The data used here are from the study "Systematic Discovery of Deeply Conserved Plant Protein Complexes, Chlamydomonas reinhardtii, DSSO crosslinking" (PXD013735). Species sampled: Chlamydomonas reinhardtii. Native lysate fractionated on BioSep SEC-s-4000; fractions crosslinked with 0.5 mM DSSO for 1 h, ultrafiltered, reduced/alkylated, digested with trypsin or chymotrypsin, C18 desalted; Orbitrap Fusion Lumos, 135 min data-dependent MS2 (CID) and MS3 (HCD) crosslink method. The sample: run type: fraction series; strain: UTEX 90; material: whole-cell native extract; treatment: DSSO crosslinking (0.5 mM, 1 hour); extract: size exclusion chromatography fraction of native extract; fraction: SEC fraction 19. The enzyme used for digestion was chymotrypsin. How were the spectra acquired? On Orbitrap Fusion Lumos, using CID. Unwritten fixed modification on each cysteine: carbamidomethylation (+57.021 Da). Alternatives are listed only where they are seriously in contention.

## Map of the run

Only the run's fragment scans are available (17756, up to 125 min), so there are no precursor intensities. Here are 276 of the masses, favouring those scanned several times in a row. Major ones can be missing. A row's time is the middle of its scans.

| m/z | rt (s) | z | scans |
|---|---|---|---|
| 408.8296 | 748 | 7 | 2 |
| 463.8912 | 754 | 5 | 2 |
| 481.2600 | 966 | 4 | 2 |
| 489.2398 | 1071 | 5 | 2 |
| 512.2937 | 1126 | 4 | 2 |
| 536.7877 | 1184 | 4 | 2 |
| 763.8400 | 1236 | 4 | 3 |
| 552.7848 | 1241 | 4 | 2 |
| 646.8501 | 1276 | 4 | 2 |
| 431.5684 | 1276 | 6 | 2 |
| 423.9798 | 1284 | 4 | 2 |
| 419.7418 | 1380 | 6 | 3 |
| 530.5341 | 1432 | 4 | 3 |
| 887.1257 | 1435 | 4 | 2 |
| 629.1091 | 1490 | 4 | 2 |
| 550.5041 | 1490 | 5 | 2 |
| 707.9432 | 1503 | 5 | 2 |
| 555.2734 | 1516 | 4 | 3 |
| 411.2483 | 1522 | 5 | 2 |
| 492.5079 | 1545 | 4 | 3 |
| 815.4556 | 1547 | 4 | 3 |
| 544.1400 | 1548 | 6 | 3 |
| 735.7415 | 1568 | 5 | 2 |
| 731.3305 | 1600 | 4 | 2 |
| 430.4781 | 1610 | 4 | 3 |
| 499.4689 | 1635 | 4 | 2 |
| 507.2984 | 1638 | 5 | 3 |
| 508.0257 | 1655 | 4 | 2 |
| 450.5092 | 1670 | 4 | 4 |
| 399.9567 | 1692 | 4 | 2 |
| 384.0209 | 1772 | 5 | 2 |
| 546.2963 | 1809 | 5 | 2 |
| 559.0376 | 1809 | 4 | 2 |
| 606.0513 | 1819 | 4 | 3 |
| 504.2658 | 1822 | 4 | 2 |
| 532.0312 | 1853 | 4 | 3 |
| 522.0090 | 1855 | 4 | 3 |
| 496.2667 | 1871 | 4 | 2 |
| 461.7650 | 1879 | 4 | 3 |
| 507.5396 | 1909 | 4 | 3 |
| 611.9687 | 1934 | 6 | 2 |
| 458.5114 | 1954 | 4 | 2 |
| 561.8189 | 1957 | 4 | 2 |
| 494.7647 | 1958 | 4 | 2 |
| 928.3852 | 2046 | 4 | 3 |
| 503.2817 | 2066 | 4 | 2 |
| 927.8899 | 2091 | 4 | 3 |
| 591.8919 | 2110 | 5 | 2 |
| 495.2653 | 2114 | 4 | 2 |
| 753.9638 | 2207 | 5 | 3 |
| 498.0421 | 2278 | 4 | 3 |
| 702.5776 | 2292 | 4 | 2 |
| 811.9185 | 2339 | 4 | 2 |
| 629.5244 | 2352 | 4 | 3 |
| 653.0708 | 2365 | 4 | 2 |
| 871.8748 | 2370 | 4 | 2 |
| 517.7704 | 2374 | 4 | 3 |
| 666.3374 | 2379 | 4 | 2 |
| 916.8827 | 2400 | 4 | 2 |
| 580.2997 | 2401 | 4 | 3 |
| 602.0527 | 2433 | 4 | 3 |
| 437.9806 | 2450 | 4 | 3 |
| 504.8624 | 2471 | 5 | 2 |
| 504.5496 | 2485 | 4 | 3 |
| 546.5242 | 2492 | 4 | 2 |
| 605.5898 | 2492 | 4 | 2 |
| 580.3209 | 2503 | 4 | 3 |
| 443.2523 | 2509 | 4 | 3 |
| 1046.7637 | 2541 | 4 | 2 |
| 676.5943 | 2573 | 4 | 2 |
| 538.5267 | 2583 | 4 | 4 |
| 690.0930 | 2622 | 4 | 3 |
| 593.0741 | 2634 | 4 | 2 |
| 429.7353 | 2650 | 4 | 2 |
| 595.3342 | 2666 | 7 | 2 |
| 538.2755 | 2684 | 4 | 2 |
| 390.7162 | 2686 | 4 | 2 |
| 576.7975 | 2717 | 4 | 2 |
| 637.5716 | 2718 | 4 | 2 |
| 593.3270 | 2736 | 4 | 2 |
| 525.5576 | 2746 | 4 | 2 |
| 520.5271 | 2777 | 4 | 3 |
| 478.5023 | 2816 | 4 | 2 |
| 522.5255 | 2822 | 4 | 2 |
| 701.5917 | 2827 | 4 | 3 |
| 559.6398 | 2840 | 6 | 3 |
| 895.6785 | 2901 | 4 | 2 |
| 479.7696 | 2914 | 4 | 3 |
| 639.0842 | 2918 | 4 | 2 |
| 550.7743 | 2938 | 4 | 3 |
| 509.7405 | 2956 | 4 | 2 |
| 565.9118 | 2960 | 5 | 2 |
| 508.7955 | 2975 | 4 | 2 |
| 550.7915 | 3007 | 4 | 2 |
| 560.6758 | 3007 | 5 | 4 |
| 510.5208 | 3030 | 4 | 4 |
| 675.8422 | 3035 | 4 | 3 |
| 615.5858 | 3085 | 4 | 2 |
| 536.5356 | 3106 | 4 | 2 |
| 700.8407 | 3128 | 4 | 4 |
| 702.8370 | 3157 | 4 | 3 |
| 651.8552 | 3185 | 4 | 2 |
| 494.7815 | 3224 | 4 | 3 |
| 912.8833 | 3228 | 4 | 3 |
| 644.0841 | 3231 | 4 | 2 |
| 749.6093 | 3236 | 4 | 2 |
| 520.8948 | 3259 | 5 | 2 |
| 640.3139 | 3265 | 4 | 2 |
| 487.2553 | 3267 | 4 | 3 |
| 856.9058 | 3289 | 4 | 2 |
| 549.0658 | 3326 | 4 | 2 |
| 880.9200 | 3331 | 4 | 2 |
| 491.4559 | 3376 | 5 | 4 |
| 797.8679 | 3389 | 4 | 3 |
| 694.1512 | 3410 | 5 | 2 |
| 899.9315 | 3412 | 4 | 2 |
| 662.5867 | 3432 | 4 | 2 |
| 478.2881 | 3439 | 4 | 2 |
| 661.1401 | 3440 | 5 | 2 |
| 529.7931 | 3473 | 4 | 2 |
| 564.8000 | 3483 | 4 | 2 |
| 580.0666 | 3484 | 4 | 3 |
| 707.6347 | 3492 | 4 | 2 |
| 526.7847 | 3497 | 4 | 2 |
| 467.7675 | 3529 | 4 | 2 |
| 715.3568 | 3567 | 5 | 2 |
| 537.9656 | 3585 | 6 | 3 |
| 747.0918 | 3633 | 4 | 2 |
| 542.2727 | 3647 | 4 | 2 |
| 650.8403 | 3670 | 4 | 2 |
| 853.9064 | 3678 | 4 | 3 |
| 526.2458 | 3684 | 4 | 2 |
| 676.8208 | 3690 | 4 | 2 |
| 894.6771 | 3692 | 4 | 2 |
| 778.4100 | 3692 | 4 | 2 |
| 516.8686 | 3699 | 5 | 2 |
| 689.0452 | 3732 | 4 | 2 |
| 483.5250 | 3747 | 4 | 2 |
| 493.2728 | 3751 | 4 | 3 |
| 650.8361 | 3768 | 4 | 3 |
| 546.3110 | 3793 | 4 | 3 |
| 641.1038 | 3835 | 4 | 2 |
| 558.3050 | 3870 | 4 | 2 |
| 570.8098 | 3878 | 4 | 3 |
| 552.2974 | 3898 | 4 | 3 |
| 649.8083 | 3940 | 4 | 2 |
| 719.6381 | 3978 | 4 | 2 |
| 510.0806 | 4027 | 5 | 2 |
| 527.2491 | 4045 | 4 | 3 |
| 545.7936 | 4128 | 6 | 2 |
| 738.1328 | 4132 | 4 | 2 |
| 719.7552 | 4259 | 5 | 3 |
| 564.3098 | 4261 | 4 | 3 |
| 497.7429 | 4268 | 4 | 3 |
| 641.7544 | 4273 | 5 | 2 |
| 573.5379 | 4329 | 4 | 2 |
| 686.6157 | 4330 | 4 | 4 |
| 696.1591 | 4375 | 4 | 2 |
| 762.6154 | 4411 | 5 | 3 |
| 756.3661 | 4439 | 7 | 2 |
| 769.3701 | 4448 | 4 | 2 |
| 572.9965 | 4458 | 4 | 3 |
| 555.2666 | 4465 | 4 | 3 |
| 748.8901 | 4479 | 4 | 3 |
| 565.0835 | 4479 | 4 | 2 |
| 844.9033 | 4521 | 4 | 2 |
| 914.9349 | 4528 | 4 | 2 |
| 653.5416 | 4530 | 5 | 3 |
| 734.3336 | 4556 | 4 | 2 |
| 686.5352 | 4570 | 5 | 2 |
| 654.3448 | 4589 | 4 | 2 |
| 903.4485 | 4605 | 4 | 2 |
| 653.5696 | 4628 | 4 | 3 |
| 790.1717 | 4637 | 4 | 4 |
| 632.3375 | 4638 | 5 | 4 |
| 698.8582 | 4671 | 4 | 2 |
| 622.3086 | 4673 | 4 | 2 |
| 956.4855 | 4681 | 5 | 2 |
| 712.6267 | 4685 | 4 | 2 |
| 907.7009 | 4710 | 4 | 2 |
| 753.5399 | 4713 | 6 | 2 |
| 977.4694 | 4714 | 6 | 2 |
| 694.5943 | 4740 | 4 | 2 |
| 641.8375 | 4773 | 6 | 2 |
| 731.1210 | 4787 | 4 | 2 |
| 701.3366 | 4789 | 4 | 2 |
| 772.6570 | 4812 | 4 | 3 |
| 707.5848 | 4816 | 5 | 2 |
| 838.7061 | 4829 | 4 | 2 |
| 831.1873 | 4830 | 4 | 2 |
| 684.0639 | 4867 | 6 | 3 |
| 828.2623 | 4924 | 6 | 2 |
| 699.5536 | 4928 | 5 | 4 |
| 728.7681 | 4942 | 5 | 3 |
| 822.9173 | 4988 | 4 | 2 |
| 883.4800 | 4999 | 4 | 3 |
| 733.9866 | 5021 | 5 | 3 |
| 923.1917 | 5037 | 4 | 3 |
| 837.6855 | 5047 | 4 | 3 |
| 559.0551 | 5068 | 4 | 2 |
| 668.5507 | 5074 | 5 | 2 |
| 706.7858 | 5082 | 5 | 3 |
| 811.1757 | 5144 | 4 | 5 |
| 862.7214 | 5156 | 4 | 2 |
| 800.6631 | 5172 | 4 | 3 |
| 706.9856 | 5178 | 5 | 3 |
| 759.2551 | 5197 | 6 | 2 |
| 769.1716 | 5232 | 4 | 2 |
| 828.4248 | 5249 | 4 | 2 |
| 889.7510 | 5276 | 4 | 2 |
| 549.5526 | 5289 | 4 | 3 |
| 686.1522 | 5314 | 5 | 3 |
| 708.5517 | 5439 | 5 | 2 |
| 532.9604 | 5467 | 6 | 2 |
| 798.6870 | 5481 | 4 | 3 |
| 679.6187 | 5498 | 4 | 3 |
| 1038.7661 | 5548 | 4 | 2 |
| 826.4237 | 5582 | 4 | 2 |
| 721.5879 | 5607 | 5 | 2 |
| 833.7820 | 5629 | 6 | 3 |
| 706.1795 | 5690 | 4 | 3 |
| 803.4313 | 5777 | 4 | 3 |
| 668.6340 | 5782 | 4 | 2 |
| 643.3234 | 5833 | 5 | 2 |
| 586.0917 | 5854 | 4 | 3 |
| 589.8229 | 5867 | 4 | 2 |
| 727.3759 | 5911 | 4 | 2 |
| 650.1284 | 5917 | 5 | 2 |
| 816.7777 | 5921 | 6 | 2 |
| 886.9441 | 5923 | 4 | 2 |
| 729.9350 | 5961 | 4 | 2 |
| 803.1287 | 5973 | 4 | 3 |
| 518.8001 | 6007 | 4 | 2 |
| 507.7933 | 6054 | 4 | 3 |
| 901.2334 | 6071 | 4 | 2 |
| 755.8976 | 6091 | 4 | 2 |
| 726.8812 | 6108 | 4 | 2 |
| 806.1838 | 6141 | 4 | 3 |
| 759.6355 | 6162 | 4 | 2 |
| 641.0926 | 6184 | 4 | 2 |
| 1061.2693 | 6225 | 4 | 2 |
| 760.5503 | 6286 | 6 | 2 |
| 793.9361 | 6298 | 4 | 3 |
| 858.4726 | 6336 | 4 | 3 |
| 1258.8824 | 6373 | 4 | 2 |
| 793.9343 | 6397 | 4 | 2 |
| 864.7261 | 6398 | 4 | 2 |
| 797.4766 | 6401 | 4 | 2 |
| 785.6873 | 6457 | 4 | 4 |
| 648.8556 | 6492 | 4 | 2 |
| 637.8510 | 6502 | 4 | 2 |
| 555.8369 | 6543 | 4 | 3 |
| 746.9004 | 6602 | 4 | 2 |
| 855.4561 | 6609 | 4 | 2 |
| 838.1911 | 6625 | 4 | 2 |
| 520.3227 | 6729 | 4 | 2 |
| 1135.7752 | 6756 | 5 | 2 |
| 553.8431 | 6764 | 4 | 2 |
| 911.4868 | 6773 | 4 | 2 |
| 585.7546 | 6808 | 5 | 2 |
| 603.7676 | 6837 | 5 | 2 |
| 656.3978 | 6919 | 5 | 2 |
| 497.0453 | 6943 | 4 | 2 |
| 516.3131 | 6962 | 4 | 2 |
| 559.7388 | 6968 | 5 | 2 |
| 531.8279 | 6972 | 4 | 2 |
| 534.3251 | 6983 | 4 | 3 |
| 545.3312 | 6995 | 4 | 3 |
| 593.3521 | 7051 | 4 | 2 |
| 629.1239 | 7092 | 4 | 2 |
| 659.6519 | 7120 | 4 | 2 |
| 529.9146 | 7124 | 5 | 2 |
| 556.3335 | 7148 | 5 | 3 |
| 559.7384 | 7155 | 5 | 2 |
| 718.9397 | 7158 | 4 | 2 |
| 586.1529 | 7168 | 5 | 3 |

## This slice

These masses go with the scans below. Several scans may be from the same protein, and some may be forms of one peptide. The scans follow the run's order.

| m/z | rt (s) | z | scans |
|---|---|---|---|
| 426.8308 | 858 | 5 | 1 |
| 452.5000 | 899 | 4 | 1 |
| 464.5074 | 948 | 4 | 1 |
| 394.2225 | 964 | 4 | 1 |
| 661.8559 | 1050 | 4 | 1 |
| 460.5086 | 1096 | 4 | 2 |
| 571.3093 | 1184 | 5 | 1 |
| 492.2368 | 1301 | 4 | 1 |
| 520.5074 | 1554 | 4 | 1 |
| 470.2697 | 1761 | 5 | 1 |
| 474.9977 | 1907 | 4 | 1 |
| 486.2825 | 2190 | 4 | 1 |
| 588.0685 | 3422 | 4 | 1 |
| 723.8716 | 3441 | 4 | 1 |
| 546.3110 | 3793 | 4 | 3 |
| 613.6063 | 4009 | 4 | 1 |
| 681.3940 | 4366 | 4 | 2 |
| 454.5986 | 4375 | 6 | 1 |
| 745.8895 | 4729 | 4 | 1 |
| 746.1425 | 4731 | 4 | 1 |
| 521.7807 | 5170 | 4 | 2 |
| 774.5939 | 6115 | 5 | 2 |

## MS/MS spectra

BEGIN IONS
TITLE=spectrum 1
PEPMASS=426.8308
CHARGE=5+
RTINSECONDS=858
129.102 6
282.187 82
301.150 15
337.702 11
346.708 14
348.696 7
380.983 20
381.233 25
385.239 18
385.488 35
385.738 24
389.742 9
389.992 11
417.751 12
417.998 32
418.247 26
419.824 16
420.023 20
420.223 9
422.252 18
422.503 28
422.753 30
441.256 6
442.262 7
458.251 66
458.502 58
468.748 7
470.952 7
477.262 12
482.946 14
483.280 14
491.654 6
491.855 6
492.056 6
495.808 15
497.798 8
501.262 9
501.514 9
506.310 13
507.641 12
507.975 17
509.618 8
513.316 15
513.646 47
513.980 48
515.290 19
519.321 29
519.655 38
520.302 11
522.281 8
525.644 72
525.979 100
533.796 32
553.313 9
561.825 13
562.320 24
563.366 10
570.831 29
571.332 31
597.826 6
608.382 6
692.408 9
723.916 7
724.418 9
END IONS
Peptide candidates:
1. KGDHKAGEIQGQTRQHARL (0.85)
2. something unlisted (0.15)
Matched peaks:
- y9(2+), 533.796
- b3, 301.150
- y14(3+), 522.281
- b9(2+), 468.748
- y10(2+), 597.826
- y7(2+), 441.256

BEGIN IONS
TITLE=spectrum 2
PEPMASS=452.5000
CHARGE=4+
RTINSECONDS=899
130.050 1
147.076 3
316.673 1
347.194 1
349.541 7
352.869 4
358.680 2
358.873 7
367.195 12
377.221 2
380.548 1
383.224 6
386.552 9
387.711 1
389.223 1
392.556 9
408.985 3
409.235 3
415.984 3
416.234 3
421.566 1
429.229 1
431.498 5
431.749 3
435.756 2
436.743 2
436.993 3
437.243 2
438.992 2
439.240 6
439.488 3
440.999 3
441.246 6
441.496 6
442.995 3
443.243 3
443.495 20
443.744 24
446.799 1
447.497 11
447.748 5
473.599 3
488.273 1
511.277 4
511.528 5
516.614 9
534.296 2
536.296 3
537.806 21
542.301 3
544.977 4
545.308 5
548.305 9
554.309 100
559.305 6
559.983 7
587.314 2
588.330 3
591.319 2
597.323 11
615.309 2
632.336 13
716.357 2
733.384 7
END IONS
Peptide candidates:
1. SRYNKKPTVTSREIQ (0.99)
Matched peaks:
- b14(3+), 554.309
- b9(2+), 537.806
- y5, 632.336
- y6(2+), 367.195
- b13(3+), 516.614
- b10(3+), 392.556
- y6, 733.384
- b9(3+), 358.873
- y4, 545.308
- y1, 147.076
- b10(2+), 588.330
- b12(3+), 473.599
- y5-17, 615.309
- y6-17, 716.357
- y6-17(2+), 358.680
- y1-17, 130.050
- y5(2+), 316.673
- b6(2+), 389.223
- b11(3+), 421.566
- b8(2+), 488.273

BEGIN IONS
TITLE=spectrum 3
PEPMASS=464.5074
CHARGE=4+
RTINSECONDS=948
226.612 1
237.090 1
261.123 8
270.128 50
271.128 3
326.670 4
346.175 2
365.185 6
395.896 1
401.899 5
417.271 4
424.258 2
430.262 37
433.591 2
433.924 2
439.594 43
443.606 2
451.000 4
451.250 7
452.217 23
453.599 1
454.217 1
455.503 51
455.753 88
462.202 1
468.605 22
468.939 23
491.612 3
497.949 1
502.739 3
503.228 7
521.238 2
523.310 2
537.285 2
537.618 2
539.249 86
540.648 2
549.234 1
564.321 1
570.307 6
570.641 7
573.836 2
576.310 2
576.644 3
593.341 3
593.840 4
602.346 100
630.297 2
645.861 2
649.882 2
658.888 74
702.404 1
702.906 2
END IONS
Peptide candidates:
1. KVLKQVHPDTGISSKAM(+15.99) (0.99)
Matched peaks:
- b11(2+), 602.346
- y5, 539.249
- b12(2+), 658.888
- y5(2+), 270.128
- b12(3+), 439.594
- y4, 452.217
- b13(3+)+i, 468.939
- b13(3+), 468.605
- y5-18(2+), 261.123
- y10-17(2+), 503.228
- y3, 365.185
- b11(3+), 401.899
- y6(2+), 326.670
- b7(2+), 417.271
- b11-18(2+)+i, 593.840
- b11-18(2+), 593.341
- y10-18(2+), 502.739
- y16(3+)+i, 576.644
- b12-18(2+), 649.882
- y5-18, 521.238
- b13(2+)+i, 702.906
- b10(2+), 573.836
- y16(3+), 576.310
- b9(2+), 523.310
- y7-18(2+), 346.175
- b13(2+), 702.404
- y9-18(2+), 454.217
- y4(2+), 226.612
- y2, 237.090

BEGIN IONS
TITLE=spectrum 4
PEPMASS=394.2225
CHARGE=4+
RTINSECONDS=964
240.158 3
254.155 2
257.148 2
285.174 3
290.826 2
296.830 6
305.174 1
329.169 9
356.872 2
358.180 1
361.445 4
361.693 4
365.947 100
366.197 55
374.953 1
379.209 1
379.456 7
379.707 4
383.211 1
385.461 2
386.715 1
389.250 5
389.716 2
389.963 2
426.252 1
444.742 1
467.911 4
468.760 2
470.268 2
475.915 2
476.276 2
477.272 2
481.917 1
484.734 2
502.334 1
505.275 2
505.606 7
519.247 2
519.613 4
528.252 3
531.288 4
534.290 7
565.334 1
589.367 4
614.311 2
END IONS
Peptide candidates:
1. AKHAVSEGTKAVTKF (0.90)
Matched peaks:
- y10(2+), 534.290
- precursor-18(4+), 389.716
- b5(2+), 254.155
- precursor-17(4+), 389.963
- b10(2+), 505.275
- y4-17, 477.272
- b14(3+), 470.268
- y8(2+), 426.252
- y5, 565.334

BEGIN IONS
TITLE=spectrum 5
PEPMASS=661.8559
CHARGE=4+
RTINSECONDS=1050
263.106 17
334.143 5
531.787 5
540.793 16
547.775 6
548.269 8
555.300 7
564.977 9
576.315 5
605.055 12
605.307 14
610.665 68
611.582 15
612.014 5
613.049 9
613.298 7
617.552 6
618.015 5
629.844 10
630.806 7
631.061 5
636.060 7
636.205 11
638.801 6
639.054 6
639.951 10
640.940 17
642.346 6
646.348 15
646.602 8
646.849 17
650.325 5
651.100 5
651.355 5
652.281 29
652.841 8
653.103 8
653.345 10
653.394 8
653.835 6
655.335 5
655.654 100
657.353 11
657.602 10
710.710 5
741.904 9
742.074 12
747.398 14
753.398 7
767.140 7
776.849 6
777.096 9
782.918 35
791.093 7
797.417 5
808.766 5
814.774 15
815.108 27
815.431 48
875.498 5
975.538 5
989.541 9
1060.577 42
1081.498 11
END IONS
Peptide candidates:
1. TTAIQKGDHKAGEIQGQTRQHARL (0.90)
Matched peaks:
- y16(3+), 610.665
- b8, 815.431
- y14(2+), 782.918
- y22(3+)+i, 815.108
- b10(2+), 540.793
- y22(3+), 814.774
- y13(2+), 747.398
- precursor-18(4+), 657.353
- precursor-17(4+), 657.602
- y15(3+), 564.977
- y20(3+), 753.398
- y21(3+), 791.093
- b10-18(2+), 531.787
- y19(3+), 710.710
- b11(2+), 576.315
- b8-18, 797.417

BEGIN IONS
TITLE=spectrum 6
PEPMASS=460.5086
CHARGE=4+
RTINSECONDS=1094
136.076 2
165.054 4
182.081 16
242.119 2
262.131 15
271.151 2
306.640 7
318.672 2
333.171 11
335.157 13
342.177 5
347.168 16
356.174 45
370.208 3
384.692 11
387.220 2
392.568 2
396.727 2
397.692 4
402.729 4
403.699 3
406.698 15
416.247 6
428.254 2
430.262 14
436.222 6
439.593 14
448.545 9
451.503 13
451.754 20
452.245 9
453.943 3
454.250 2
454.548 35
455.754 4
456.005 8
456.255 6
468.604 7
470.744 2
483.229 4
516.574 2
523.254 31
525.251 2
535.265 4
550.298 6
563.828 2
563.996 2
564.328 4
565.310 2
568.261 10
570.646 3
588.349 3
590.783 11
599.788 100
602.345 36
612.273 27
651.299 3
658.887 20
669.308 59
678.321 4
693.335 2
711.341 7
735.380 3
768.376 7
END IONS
Relative to scan 3, this peptide measures about 16.00 Da lighter. Recurring here: scan 3's b11(2+), b12(2+), b12(3+) and b13(3+). Shifted by that mass, divided by the ion's charge: scan 3's y4 to 436.222, y5 to 523.254, y5(2+) to 262.131, y6(2+) to 318.672.
Peptide candidates:
1. KVLKQVHPDTGISSKAM (0.65)
2. something unlisted (0.35)
Matched peaks:
- b11(2+), 602.345
- y5, 523.254
- b12(2+), 658.887
- y5(2+), 262.131
- b12(3+), 439.593
- precursor-18(4+), 456.005
- b13(3+), 468.604
- precursor-17(4+), 456.255
- int. ISSK, 416.247
- y4, 436.222
- b16(3+)+i, 564.328
- b16(3+), 563.996
- y6(2+), 318.672

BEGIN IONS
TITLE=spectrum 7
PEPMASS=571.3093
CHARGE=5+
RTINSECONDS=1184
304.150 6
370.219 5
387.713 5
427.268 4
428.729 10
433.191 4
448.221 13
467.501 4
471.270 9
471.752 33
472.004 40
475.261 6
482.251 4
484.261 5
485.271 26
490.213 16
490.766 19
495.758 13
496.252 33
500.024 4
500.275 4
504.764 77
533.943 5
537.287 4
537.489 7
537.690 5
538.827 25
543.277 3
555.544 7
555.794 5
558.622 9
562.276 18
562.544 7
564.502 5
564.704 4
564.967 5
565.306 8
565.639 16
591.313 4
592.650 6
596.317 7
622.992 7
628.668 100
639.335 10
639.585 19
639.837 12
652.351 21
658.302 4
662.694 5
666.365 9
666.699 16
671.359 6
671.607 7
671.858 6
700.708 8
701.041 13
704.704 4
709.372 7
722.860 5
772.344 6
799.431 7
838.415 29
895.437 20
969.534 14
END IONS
Peptide candidates:
1. GLKGAKDADLPITKGPQTTGENGKGGSVR (0.90)
Matched peaks:
- y19(3+), 628.668
- b10(2+), 485.271
- y20(3+)+i, 666.699
- b10, 969.534
- b9(2+), 428.729
- y20(3+), 666.365
- y17(3+), 558.622
- y18(3+), 596.317
- y27(5+)+i, 537.489
- y5, 475.261
- y15(2+), 722.860
- y27(5+)+2i, 537.690
- y8(2+), 387.713
- b5, 427.268
- y27(5+), 537.287
- y21(3+), 704.704

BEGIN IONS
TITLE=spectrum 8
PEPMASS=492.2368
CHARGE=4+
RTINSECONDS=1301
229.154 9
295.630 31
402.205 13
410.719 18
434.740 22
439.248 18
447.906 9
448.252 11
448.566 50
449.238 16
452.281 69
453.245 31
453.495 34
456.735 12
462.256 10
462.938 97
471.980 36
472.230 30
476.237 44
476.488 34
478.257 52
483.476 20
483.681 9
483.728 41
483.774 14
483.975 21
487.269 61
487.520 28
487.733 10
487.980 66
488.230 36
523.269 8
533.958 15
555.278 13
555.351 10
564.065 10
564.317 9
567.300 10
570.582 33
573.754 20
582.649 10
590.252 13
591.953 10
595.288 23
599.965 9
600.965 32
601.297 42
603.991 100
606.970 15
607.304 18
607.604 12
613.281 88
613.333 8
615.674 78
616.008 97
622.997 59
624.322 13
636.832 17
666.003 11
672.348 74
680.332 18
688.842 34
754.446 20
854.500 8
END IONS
Peptide candidates:
1. KKERYDEIANEMRHM(+15.99) (0.75)
2. KKERYDEIANEM(+15.99)RHM (0.25)
Matched peaks, taking the likeliest candidate:
- y14(3+), 613.281
- precursor-17(4+), 487.980
- precursor-64(4+), 476.237
- b14(3+)+i, 601.297
- precursor-17(4+)+i, 488.230
- b11(2+), 688.842
- precursor-64(4+)+i, 476.488
- y13(3+), 570.582
- b14(3+), 600.965
- y4(2+), 295.630
- y9(2+), 573.754
- b6(2+), 410.719
- b11-17(2+), 680.332
- b10(2+), 624.322
- b6-17(2+), 402.205
- b13(3+), 555.278
- y4, 590.252
- b9(2+), 567.300
- precursor-18(4+), 487.733
- b8-17(2+), 523.269

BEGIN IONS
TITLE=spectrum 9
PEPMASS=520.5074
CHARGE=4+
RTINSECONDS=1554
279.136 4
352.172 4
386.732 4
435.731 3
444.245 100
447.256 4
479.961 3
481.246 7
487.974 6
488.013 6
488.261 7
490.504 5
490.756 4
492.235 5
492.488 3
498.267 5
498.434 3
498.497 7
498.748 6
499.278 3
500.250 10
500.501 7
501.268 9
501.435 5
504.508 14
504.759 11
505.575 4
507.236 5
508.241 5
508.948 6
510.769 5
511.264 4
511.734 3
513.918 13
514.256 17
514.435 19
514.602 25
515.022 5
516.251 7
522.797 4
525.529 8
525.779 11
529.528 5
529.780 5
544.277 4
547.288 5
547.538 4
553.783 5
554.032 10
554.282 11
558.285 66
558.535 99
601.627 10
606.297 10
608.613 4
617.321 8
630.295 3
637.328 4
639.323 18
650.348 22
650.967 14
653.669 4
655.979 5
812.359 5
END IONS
Peptide candidates:
1. KKERYDEIANEMRHM(+15.99)L (0.50)
2. KKERYDEIANEM(+15.99)RHML (0.35)
3. something unlisted (0.15)
Matched peaks, taking the likeliest candidate:
- b9-18(2+), 558.285
- y15(3+), 650.967
- precursor-64(4+), 504.508
- precursor-64(4+)+i, 504.759
- precursor-17(4+), 516.251
- y5(2+), 352.172
- y2, 279.136
- y10(2+), 630.295

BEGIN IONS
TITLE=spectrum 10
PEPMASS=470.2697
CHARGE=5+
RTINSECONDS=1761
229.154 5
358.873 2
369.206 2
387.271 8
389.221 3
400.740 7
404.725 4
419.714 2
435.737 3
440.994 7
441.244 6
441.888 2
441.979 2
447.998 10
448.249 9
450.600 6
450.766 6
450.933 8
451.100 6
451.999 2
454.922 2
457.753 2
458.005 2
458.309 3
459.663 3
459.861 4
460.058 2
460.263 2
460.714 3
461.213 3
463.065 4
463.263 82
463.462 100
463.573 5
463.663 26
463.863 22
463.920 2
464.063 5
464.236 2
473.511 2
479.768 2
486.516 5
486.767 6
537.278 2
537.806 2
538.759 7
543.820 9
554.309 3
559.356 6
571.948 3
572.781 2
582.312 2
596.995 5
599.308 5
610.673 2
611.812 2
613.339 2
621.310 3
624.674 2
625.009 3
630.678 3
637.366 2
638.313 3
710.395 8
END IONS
Relative to scan 2, the neutral mass is about 540.34 Da heavier. The peaks in common include scan 2's b6(2+), b9(2+), b9(3+) and b14(3+). Moved by the same mass, divided by the ion's charge: scan 2's y6(2+) to 637.366 (y11(2+) here).
Peptide candidates:
1. SRYNKKPTVTSREIQTAVRL (0.90)
Matched peaks:
- y3, 387.271
- y5, 559.356
- b15(3+), 596.995
- y4, 458.309
- b14(3+), 554.309
- b16(3+), 630.678
- b6(2+), 389.221
- b9(2+), 537.806
- b9(3+), 358.873
- y11(2+), 637.366

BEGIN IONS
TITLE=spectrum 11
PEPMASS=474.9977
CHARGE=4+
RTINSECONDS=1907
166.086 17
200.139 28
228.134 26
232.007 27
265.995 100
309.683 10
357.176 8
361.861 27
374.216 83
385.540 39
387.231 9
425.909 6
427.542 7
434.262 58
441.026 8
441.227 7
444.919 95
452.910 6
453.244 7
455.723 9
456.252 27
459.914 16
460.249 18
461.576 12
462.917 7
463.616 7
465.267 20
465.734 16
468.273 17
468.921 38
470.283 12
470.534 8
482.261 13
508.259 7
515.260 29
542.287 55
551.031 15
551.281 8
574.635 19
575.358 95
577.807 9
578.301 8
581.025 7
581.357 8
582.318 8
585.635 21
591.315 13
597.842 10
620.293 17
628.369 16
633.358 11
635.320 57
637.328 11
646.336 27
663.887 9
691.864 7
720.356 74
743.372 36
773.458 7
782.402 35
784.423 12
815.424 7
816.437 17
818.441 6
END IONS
Peptide candidates:
1. HYTIIDAPGHRDFIKN (0.85)
2. something unlisted (0.15)
Matched peaks:
- y11(2+), 635.320
- y9(2+), 542.287
- y10(3+), 385.540
- b6, 743.372
- b4, 515.260
- y9(3+), 361.861
- y12(3+), 461.576
- y10(2+), 577.807
- y12(2+), 691.864

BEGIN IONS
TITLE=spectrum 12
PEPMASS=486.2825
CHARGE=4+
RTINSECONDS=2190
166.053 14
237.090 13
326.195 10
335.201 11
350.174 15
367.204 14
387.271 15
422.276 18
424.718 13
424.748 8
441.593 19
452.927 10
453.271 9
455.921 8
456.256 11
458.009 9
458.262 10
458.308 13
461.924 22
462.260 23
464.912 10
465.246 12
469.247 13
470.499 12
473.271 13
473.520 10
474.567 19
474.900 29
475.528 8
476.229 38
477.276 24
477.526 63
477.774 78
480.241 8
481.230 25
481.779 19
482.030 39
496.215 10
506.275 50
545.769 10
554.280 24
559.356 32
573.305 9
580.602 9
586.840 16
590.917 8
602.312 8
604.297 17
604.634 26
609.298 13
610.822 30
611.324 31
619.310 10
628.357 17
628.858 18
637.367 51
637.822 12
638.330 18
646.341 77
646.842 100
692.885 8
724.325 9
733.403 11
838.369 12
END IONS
Relative to scan 10, this peptide measures about 405.21 Da lighter. Recurring here: scan 10's y3, y4, y5 and y11(2+). Shifted by that mass, divided by the ion's charge: scan 10's b9(2+) to 335.201 (b6(2+) here), b15(3+) to 461.924 (b12(3+) here).
Peptide candidates:
1. N(+0.98)KKPTVTSREIQTAVRL (0.85)
2. something unlisted (0.15)
Matched peaks:
- y11(2+), 637.367
- precursor-17(4+), 482.030
- y5, 559.356
- b12(3+)+i, 462.260
- b12(3+), 461.924
- precursor-18(4+), 481.779
- b11(2+)+i, 628.858
- b11(2+), 628.357
- y10(2+), 586.840
- y3, 387.271
- y4, 458.308
- b6(2+), 335.201
- b6-18(2+), 326.195

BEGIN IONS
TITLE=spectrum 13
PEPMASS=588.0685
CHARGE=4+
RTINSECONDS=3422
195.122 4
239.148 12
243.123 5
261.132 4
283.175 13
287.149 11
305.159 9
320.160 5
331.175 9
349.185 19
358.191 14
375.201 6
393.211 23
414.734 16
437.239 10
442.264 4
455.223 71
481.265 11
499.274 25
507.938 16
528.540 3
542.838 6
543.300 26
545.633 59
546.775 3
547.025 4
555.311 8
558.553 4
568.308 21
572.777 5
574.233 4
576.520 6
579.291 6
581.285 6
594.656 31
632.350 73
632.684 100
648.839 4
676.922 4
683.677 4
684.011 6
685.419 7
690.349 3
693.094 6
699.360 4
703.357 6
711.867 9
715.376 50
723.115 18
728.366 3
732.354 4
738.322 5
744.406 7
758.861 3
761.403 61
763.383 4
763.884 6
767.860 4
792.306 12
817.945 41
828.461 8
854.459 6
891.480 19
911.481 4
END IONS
Peptide candidates:
1. AGRVEQGVVKPGDEVIFLPTHT (0.60)
2. something unlisted (0.40)
Matched peaks:
- b18(3+)+i, 632.684
- b18(3+), 632.350
- y4, 455.223
- b15(2+), 761.403
- b16(3+), 545.633
- y6, 715.376
- b16(2+), 817.945
- b17(3+), 594.656
- y5, 568.308
- b17(2+), 891.480
- y6-18(2+), 349.185
- y7(2+), 414.734
- b15(3+), 507.938
- y6(2+), 358.191
- int. KPG, 283.175
- b14(2+), 711.867
- y7, 828.461
- b14-17(2+), 703.357

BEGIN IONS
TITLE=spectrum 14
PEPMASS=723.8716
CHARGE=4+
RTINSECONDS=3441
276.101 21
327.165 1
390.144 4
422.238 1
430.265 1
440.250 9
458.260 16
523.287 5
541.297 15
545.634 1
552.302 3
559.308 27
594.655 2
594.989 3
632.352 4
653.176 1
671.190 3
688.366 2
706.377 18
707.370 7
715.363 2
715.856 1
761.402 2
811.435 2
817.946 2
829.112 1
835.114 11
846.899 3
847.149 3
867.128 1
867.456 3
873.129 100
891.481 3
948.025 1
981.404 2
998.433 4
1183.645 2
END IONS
Peptide candidates:
1. AGRVEQGVVKPGDEVIFLPTHTTANPC (0.90)
Matched peaks:
- b25(3+), 873.129
- y2, 276.101
- b24(3+), 835.114
- b18(3+), 632.352
- y9, 998.433
- y3, 390.144
- b17(2+), 891.481
- b17(3+)+i, 594.989
- b16(2+), 817.946
- b17(3+), 594.655
- b23(3+), 811.435
- b15(2+), 761.402
- y9-17, 981.404
- b18(2+), 948.025
- b16(3+), 545.634

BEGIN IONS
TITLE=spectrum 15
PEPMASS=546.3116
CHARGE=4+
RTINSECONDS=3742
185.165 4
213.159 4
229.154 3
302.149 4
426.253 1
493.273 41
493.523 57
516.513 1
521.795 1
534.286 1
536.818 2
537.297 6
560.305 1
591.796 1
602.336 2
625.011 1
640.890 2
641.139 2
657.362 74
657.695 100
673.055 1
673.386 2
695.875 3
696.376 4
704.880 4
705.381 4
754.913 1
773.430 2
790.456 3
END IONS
Compared with scan 4, the neutral mass is about 608.36 Da heavier. Shared peaks include scan 4's y8(2+) and y10(2+). Shifted by that mass, divided by the ion's charge: scan 4's b14(3+) to 673.055 (b20(3+) here).
Peptide candidates:
1. VLPGELAKHAVSEGTKAVTKF (0.90)
Matched peaks:
- y19(3+)+i, 657.695
- y19(3+), 657.362
- y19(4+)+i, 493.523
- y19(4+), 493.273
- b2, 213.159
- a2, 185.165
- b20(3+)+i, 673.386
- y18(3+), 625.011
- y8(2+), 426.253
- b20(3+), 673.055
- y10(2+), 534.286

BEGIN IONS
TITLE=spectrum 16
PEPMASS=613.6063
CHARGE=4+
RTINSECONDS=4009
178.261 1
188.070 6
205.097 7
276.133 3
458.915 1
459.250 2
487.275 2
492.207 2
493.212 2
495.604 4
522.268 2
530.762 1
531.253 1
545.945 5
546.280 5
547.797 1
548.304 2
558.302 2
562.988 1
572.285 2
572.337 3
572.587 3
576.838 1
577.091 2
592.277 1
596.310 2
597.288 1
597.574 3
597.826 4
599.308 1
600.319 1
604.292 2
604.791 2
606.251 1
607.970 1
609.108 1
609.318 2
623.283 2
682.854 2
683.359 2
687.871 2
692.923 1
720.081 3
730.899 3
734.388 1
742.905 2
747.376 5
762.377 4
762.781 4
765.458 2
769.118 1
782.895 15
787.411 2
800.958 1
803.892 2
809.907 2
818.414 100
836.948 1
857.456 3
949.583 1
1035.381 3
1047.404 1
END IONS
Peptide candidates:
1. RLVLPGELAKHAVSEGTKAVTKF (0.80)
2. something unlisted (0.20)
Matched peaks:
- b22(3+), 762.781
- b21(3+), 720.081
- b7, 765.458
- y13(2+), 687.871
- y14-18(2+), 742.905
- y5-17, 548.304
- y13(3+)+i, 459.250
- b9, 949.583
- b15(2+), 800.958
- precursor-18(4+), 609.108
- y13(3+), 458.915
- b13(2+), 692.923
- y16(3+), 562.988

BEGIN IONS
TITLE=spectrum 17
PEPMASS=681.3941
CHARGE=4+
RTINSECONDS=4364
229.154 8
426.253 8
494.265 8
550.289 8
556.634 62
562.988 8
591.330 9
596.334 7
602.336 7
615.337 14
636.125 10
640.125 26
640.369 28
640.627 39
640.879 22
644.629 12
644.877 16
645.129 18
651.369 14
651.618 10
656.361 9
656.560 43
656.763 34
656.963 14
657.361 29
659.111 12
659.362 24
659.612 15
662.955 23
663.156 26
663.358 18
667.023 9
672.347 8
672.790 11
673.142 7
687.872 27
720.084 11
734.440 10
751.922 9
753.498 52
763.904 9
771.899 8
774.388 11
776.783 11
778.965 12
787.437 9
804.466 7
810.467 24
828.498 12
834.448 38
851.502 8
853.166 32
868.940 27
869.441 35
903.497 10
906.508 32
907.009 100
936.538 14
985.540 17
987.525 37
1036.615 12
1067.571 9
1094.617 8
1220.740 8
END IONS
Compared with scan 15, the neutral mass is about 540.33 Da heavier. Shared peaks include that scan's y8(2+) and y19(3+). Moved by the same mass, divided by the ion's charge: scan 15's b2 to 753.498 (b7 here), b20(3+) to 853.166 (b25(3+) here).
Peptide candidates:
1. TAVRLVLPGELAKHAVSEGTKAVTKF (0.90)
Matched peaks:
- b7, 753.498
- b25(3+), 853.166
- y19(3+), 657.361
- y13(2+), 687.872
- b24(3+), 810.467
- y19(2+), 985.540
- b18(2+), 936.538
- b10, 1036.615
- b15(2+), 778.965
- b16(2+), 828.498
- b23(3+), 776.783
- b21(3+), 720.084
- b14-18(2+), 734.440
- y15(2+), 787.437
- y14(2+), 751.922
- y10, 1067.571
- b12, 1220.740
- y8(2+), 426.253
- y16(3+), 562.988
- y8, 851.502

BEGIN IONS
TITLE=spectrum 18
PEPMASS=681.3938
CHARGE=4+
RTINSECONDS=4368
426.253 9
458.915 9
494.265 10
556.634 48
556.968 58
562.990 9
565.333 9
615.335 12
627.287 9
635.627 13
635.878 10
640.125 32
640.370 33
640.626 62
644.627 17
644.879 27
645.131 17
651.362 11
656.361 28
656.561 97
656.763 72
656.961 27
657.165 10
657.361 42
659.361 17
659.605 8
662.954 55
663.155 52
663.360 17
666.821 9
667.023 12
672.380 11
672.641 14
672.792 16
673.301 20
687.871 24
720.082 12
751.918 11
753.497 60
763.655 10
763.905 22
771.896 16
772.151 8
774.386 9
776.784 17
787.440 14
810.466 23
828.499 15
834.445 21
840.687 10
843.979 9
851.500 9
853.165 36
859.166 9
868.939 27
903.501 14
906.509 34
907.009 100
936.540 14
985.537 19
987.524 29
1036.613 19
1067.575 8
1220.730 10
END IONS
The same precursor as scan 17 and at about the same time. Recurring here: scan 17's y8(2+), y10, y13(2+), y14(2+), y15(2+), y16(3+), y19(2+) and y19(3+).
Peptide candidates:
1. TAVRLVLPGELAKHAVSEGTKAVTKF (0.90)
Matched peaks:
- b7, 753.497
- y19(3+), 657.361
- b25(3+), 853.165
- y13(2+), 687.871
- b24(3+), 810.466
- y19(2+), 985.537
- b10, 1036.613
- b23(3+), 776.784
- b16(2+), 828.499
- y15(2+), 787.440
- b18(2+), 936.540
- b21(3+), 720.082
- y14(2+), 751.918
- b12, 1220.730
- y8, 851.500
- y13(3+), 458.915
- y8(2+), 426.253
- y16(2+), 843.979
- y5, 565.333
- y16(3+), 562.990
- y10, 1067.575

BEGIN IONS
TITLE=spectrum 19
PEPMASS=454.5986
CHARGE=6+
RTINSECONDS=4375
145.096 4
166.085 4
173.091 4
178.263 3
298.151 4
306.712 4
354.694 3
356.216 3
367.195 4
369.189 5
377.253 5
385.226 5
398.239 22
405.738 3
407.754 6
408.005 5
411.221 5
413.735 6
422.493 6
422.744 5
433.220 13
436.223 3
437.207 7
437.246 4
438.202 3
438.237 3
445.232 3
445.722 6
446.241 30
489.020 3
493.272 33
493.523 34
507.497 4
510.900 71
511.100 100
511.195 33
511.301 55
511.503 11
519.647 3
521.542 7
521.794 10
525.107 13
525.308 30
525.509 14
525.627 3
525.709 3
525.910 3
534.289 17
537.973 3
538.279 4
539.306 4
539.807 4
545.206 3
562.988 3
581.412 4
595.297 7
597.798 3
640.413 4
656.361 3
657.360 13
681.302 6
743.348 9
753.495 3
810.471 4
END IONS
Peptide candidates:
1. TAVRLVLPGELAKHAVSEGTKAVTKF (0.35)
2. something unlisted (0.65)
Matched peaks:
- y10(2+), 534.289
- y19(3+), 657.360
- b7(2+), 377.253
- y1, 166.085
- b6, 640.413
- b24(3+), 810.471
- b2, 173.091
- a2, 145.096
- b7, 753.495
- b15(3+), 519.647
- y16(3+), 562.988

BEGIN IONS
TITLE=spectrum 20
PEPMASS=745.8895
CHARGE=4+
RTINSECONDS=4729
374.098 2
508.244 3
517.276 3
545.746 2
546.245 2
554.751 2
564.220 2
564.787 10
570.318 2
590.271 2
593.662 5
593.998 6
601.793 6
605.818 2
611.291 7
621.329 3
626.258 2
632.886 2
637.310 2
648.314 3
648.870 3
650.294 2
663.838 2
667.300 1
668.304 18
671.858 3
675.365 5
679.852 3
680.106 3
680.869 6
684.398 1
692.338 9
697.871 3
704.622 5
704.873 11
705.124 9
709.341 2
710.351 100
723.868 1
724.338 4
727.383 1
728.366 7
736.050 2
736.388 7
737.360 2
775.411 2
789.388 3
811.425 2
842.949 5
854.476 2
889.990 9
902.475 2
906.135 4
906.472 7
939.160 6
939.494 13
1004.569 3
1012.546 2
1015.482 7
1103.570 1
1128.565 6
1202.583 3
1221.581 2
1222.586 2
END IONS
Peptide candidates:
1. RDPSKVDARLVDEILAPSQDPGAREVF (0.60)
2. something unlisted (0.40)
Matched peaks:
- b26(3+)+i, 939.494
- b16(2+), 889.990
- b25(3+)+i, 906.472
- b16(3+)+i, 593.998
- b26(3+), 939.160
- y11(2+), 601.793
- b16(3+), 593.662
- b25(3+), 906.135
- y5, 621.329
- y11, 1202.583
- b15(2+), 854.476
- y7, 775.411
- y12(2+), 637.310
- b20(3+), 736.050
- b20(2+), 1103.570

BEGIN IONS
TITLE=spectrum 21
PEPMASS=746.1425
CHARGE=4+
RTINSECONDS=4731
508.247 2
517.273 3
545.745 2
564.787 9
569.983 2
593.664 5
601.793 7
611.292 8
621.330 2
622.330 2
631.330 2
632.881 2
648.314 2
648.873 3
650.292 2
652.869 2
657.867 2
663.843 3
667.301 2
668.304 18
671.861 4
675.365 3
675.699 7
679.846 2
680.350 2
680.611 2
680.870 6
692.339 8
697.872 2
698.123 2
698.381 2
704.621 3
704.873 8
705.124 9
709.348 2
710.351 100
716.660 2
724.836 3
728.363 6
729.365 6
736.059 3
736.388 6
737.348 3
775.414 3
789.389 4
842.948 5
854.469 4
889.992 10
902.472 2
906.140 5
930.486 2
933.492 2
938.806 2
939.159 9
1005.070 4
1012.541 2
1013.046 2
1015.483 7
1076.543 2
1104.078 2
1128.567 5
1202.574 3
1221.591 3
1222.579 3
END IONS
Peptide candidates:
1. RDPSKVDARLVDEILAPSQDPGAREVF isolated at M+1 (0.40)
2. something unlisted (0.60)
Matched peaks:
- b16(2+), 889.992
- b26(3+), 939.159
- y11(2+), 601.793
- b20(3+)+i, 736.388
- b25(3+), 906.140
- b16(3+), 593.664
- b15(2+), 854.469
- b20(3+), 736.059
- y7, 775.414
- y11, 1202.574
- y5+i, 622.330
- y5, 621.330
- b15(3+), 569.983

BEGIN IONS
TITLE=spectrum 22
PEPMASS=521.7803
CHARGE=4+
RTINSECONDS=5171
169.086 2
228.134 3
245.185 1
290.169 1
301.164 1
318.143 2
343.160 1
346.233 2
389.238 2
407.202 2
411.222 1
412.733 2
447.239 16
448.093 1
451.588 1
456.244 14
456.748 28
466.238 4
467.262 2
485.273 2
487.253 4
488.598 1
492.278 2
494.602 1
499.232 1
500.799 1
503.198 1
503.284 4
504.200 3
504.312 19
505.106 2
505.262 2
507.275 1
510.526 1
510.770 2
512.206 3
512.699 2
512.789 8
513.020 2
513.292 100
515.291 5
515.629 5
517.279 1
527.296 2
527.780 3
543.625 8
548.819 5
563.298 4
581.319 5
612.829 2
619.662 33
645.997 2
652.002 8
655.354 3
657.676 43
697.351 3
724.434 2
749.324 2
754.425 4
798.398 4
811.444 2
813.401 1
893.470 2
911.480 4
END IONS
Peptide candidates:
1. INDIFEKVATEASKLSRY (0.98)
Matched peaks:
- y17(3+), 657.676
- y16(3+), 619.662
- b4, 456.244
- y14(3+), 543.625
- y15(3+), 581.319
- y10(2+), 563.298
- y9(2+), 527.780
- b2, 228.134
- y7(2+), 412.733
- y11(2+), 612.829
- y3-18, 407.202
- y13(3+), 494.602
- y12(3+), 451.588
- precursor-18(4+), 517.279
- b3, 343.160

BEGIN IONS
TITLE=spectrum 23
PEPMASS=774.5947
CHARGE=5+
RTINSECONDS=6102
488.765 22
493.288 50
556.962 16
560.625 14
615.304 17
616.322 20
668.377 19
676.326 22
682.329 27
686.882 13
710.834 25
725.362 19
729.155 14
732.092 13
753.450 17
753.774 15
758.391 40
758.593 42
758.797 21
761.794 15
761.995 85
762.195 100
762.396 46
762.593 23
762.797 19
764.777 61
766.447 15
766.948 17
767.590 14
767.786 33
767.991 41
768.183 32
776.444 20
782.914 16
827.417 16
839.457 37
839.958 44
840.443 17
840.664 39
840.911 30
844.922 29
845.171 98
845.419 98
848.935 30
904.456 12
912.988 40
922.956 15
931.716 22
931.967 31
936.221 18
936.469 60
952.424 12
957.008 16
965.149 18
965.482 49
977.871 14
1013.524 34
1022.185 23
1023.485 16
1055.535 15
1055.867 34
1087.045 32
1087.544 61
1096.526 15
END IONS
Peptide candidates:
1. KQVHPDTGISSKAM(+15.99)SIM(+15.99)NSFINDIFEKVATEASKL (0.90)
Matched peaks:
- y19(2+)+i, 1087.544
- b4, 493.288
- y26(3+)+i, 965.482
- y15(2+)+i, 839.958
- y16(2+), 912.988
- y15(2+), 839.457
- y29(3+)+i, 1055.867
- y18(2+), 1013.524
- y19(2+), 1087.045
- b16(2+), 848.935
- b19(3+), 682.329
- b9(2+), 488.765
- y12(2+), 668.377
- y26(3+), 965.149
- b17(3+), 615.304
- y14(2+), 782.914
- y29(3+), 1055.535
- b20(2+), 1096.526
- precursor-64(5+), 761.794

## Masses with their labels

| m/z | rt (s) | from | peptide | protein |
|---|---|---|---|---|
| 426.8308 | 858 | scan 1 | KGDHKAGEIQGQTRQHARL | Elongation factor Tu, chloroplastic (A0A2K3D3E1) |
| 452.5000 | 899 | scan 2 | SRYNKKPTVTSREIQ | Histone H2B.3 (P54346) (or a close relative) |
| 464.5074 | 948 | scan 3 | KVLKQVHPDTGISSKAM(+15.99) | Histone H2B.3 (P54346) (or a close relative) |
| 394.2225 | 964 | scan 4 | AKHAVSEGTKAVTKF | Histone H2B.3 (P54346) (or a close relative) |
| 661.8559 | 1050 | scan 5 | TTAIQKGDHKAGEIQGQTRQHARL | Elongation factor Tu, chloroplastic (A0A2K3D3E1) |
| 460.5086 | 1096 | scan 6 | KVLKQVHPDTGISSKAM (uncertain) | Histone H2B.3 (P54346) (or a close relative), if the peptide is right |
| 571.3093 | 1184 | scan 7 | GLKGAKDADLPITKGPQTTGENGKGGSVR | PSAH |
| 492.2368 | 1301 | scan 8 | KKERYDEIANEMRHM(+15.99) (site uncertain) | Elongation factor Tu, chloroplastic (A0A2K3D3E1) |
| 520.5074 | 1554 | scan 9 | KKERYDEIANEMRHM(+15.99)L (site uncertain) | Elongation factor Tu, chloroplastic (A0A2K3D3E1) |
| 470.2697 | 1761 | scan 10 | SRYNKKPTVTSREIQTAVRL | Histone H2B.3 (P54346) (or a close relative) |
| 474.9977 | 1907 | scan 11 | HYTIIDAPGHRDFIKN | Elongation factor Tu, chloroplastic (A0A2K3D3E1) |
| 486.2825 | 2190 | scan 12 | N(+0.98)KKPTVTSREIQTAVRL | Histone H2B.3 (P54346) (or a close relative) |
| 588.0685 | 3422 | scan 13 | AGRVEQGVVKPGDEVIFLPTHT (uncertain) | Elongation factor Tu, chloroplastic (A0A2K3D3E1), if the peptide is right |
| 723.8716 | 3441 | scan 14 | AGRVEQGVVKPGDEVIFLPTHTTANPC | Elongation factor Tu, chloroplastic (A0A2K3D3E1) |
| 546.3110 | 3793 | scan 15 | VLPGELAKHAVSEGTKAVTKF | Histone H2B.3 (P54346) (or a close relative) |
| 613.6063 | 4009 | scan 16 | RLVLPGELAKHAVSEGTKAVTKF (uncertain) | Histone H2B.3 (P54346) (or a close relative), if the peptide is right |
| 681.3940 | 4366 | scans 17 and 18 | TAVRLVLPGELAKHAVSEGTKAVTKF | Histone H2B.3 (P54346) (or a close relative) |
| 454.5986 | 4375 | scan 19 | TAVRLVLPGELAKHAVSEGTKAVTKF (only a guess) | Histone H2B.3 (P54346) (or a close relative), if the peptide is right |
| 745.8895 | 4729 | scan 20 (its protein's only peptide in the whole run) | RDPSKVDARLVDEILAPSQDPGAREVF (uncertain) | AB hydrolase-1 domain-containing protein (A0A2K3CTS7), if the peptide is right (rests on one peptide) |
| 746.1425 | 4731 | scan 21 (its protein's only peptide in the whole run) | RDPSKVDARLVDEILAPSQDPGAREVF isolated at M+1 (only a guess) | AB hydrolase-1 domain-containing protein (A0A2K3CTS7), if the peptide is right (rests on one peptide) |
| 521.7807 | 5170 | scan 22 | INDIFEKVATEASKLSRY | Histone H2B.3 (P54346) (or a close relative) |
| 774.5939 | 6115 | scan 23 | KQVHPDTGISSKAM(+15.99)SIM(+15.99)NSFINDIFEKVATEASKL | Histone H2B.3 (P54346) (or a close relative) |

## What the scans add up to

- Scans 1, 5, 8, 9, 11 and 14: 6 peptides of Elongation factor Tu, chloroplastic (CHLRE_12g498600v5, A0A2K3D3E1). These scans cover residues 125-140, 162-185, 209-224 and 316-342 of its 502 residues. Scan 13 may belong here too.
- Scans 2, 3, 4, 10, 12, 15, 17, 18, 22 and 23: 9 peptides of Histone H2B.3 (P54346). These scans cover residues 72-150 of its 153 residues. Each could also come from a close relative. Scans 6, 16 and 19 may belong here too.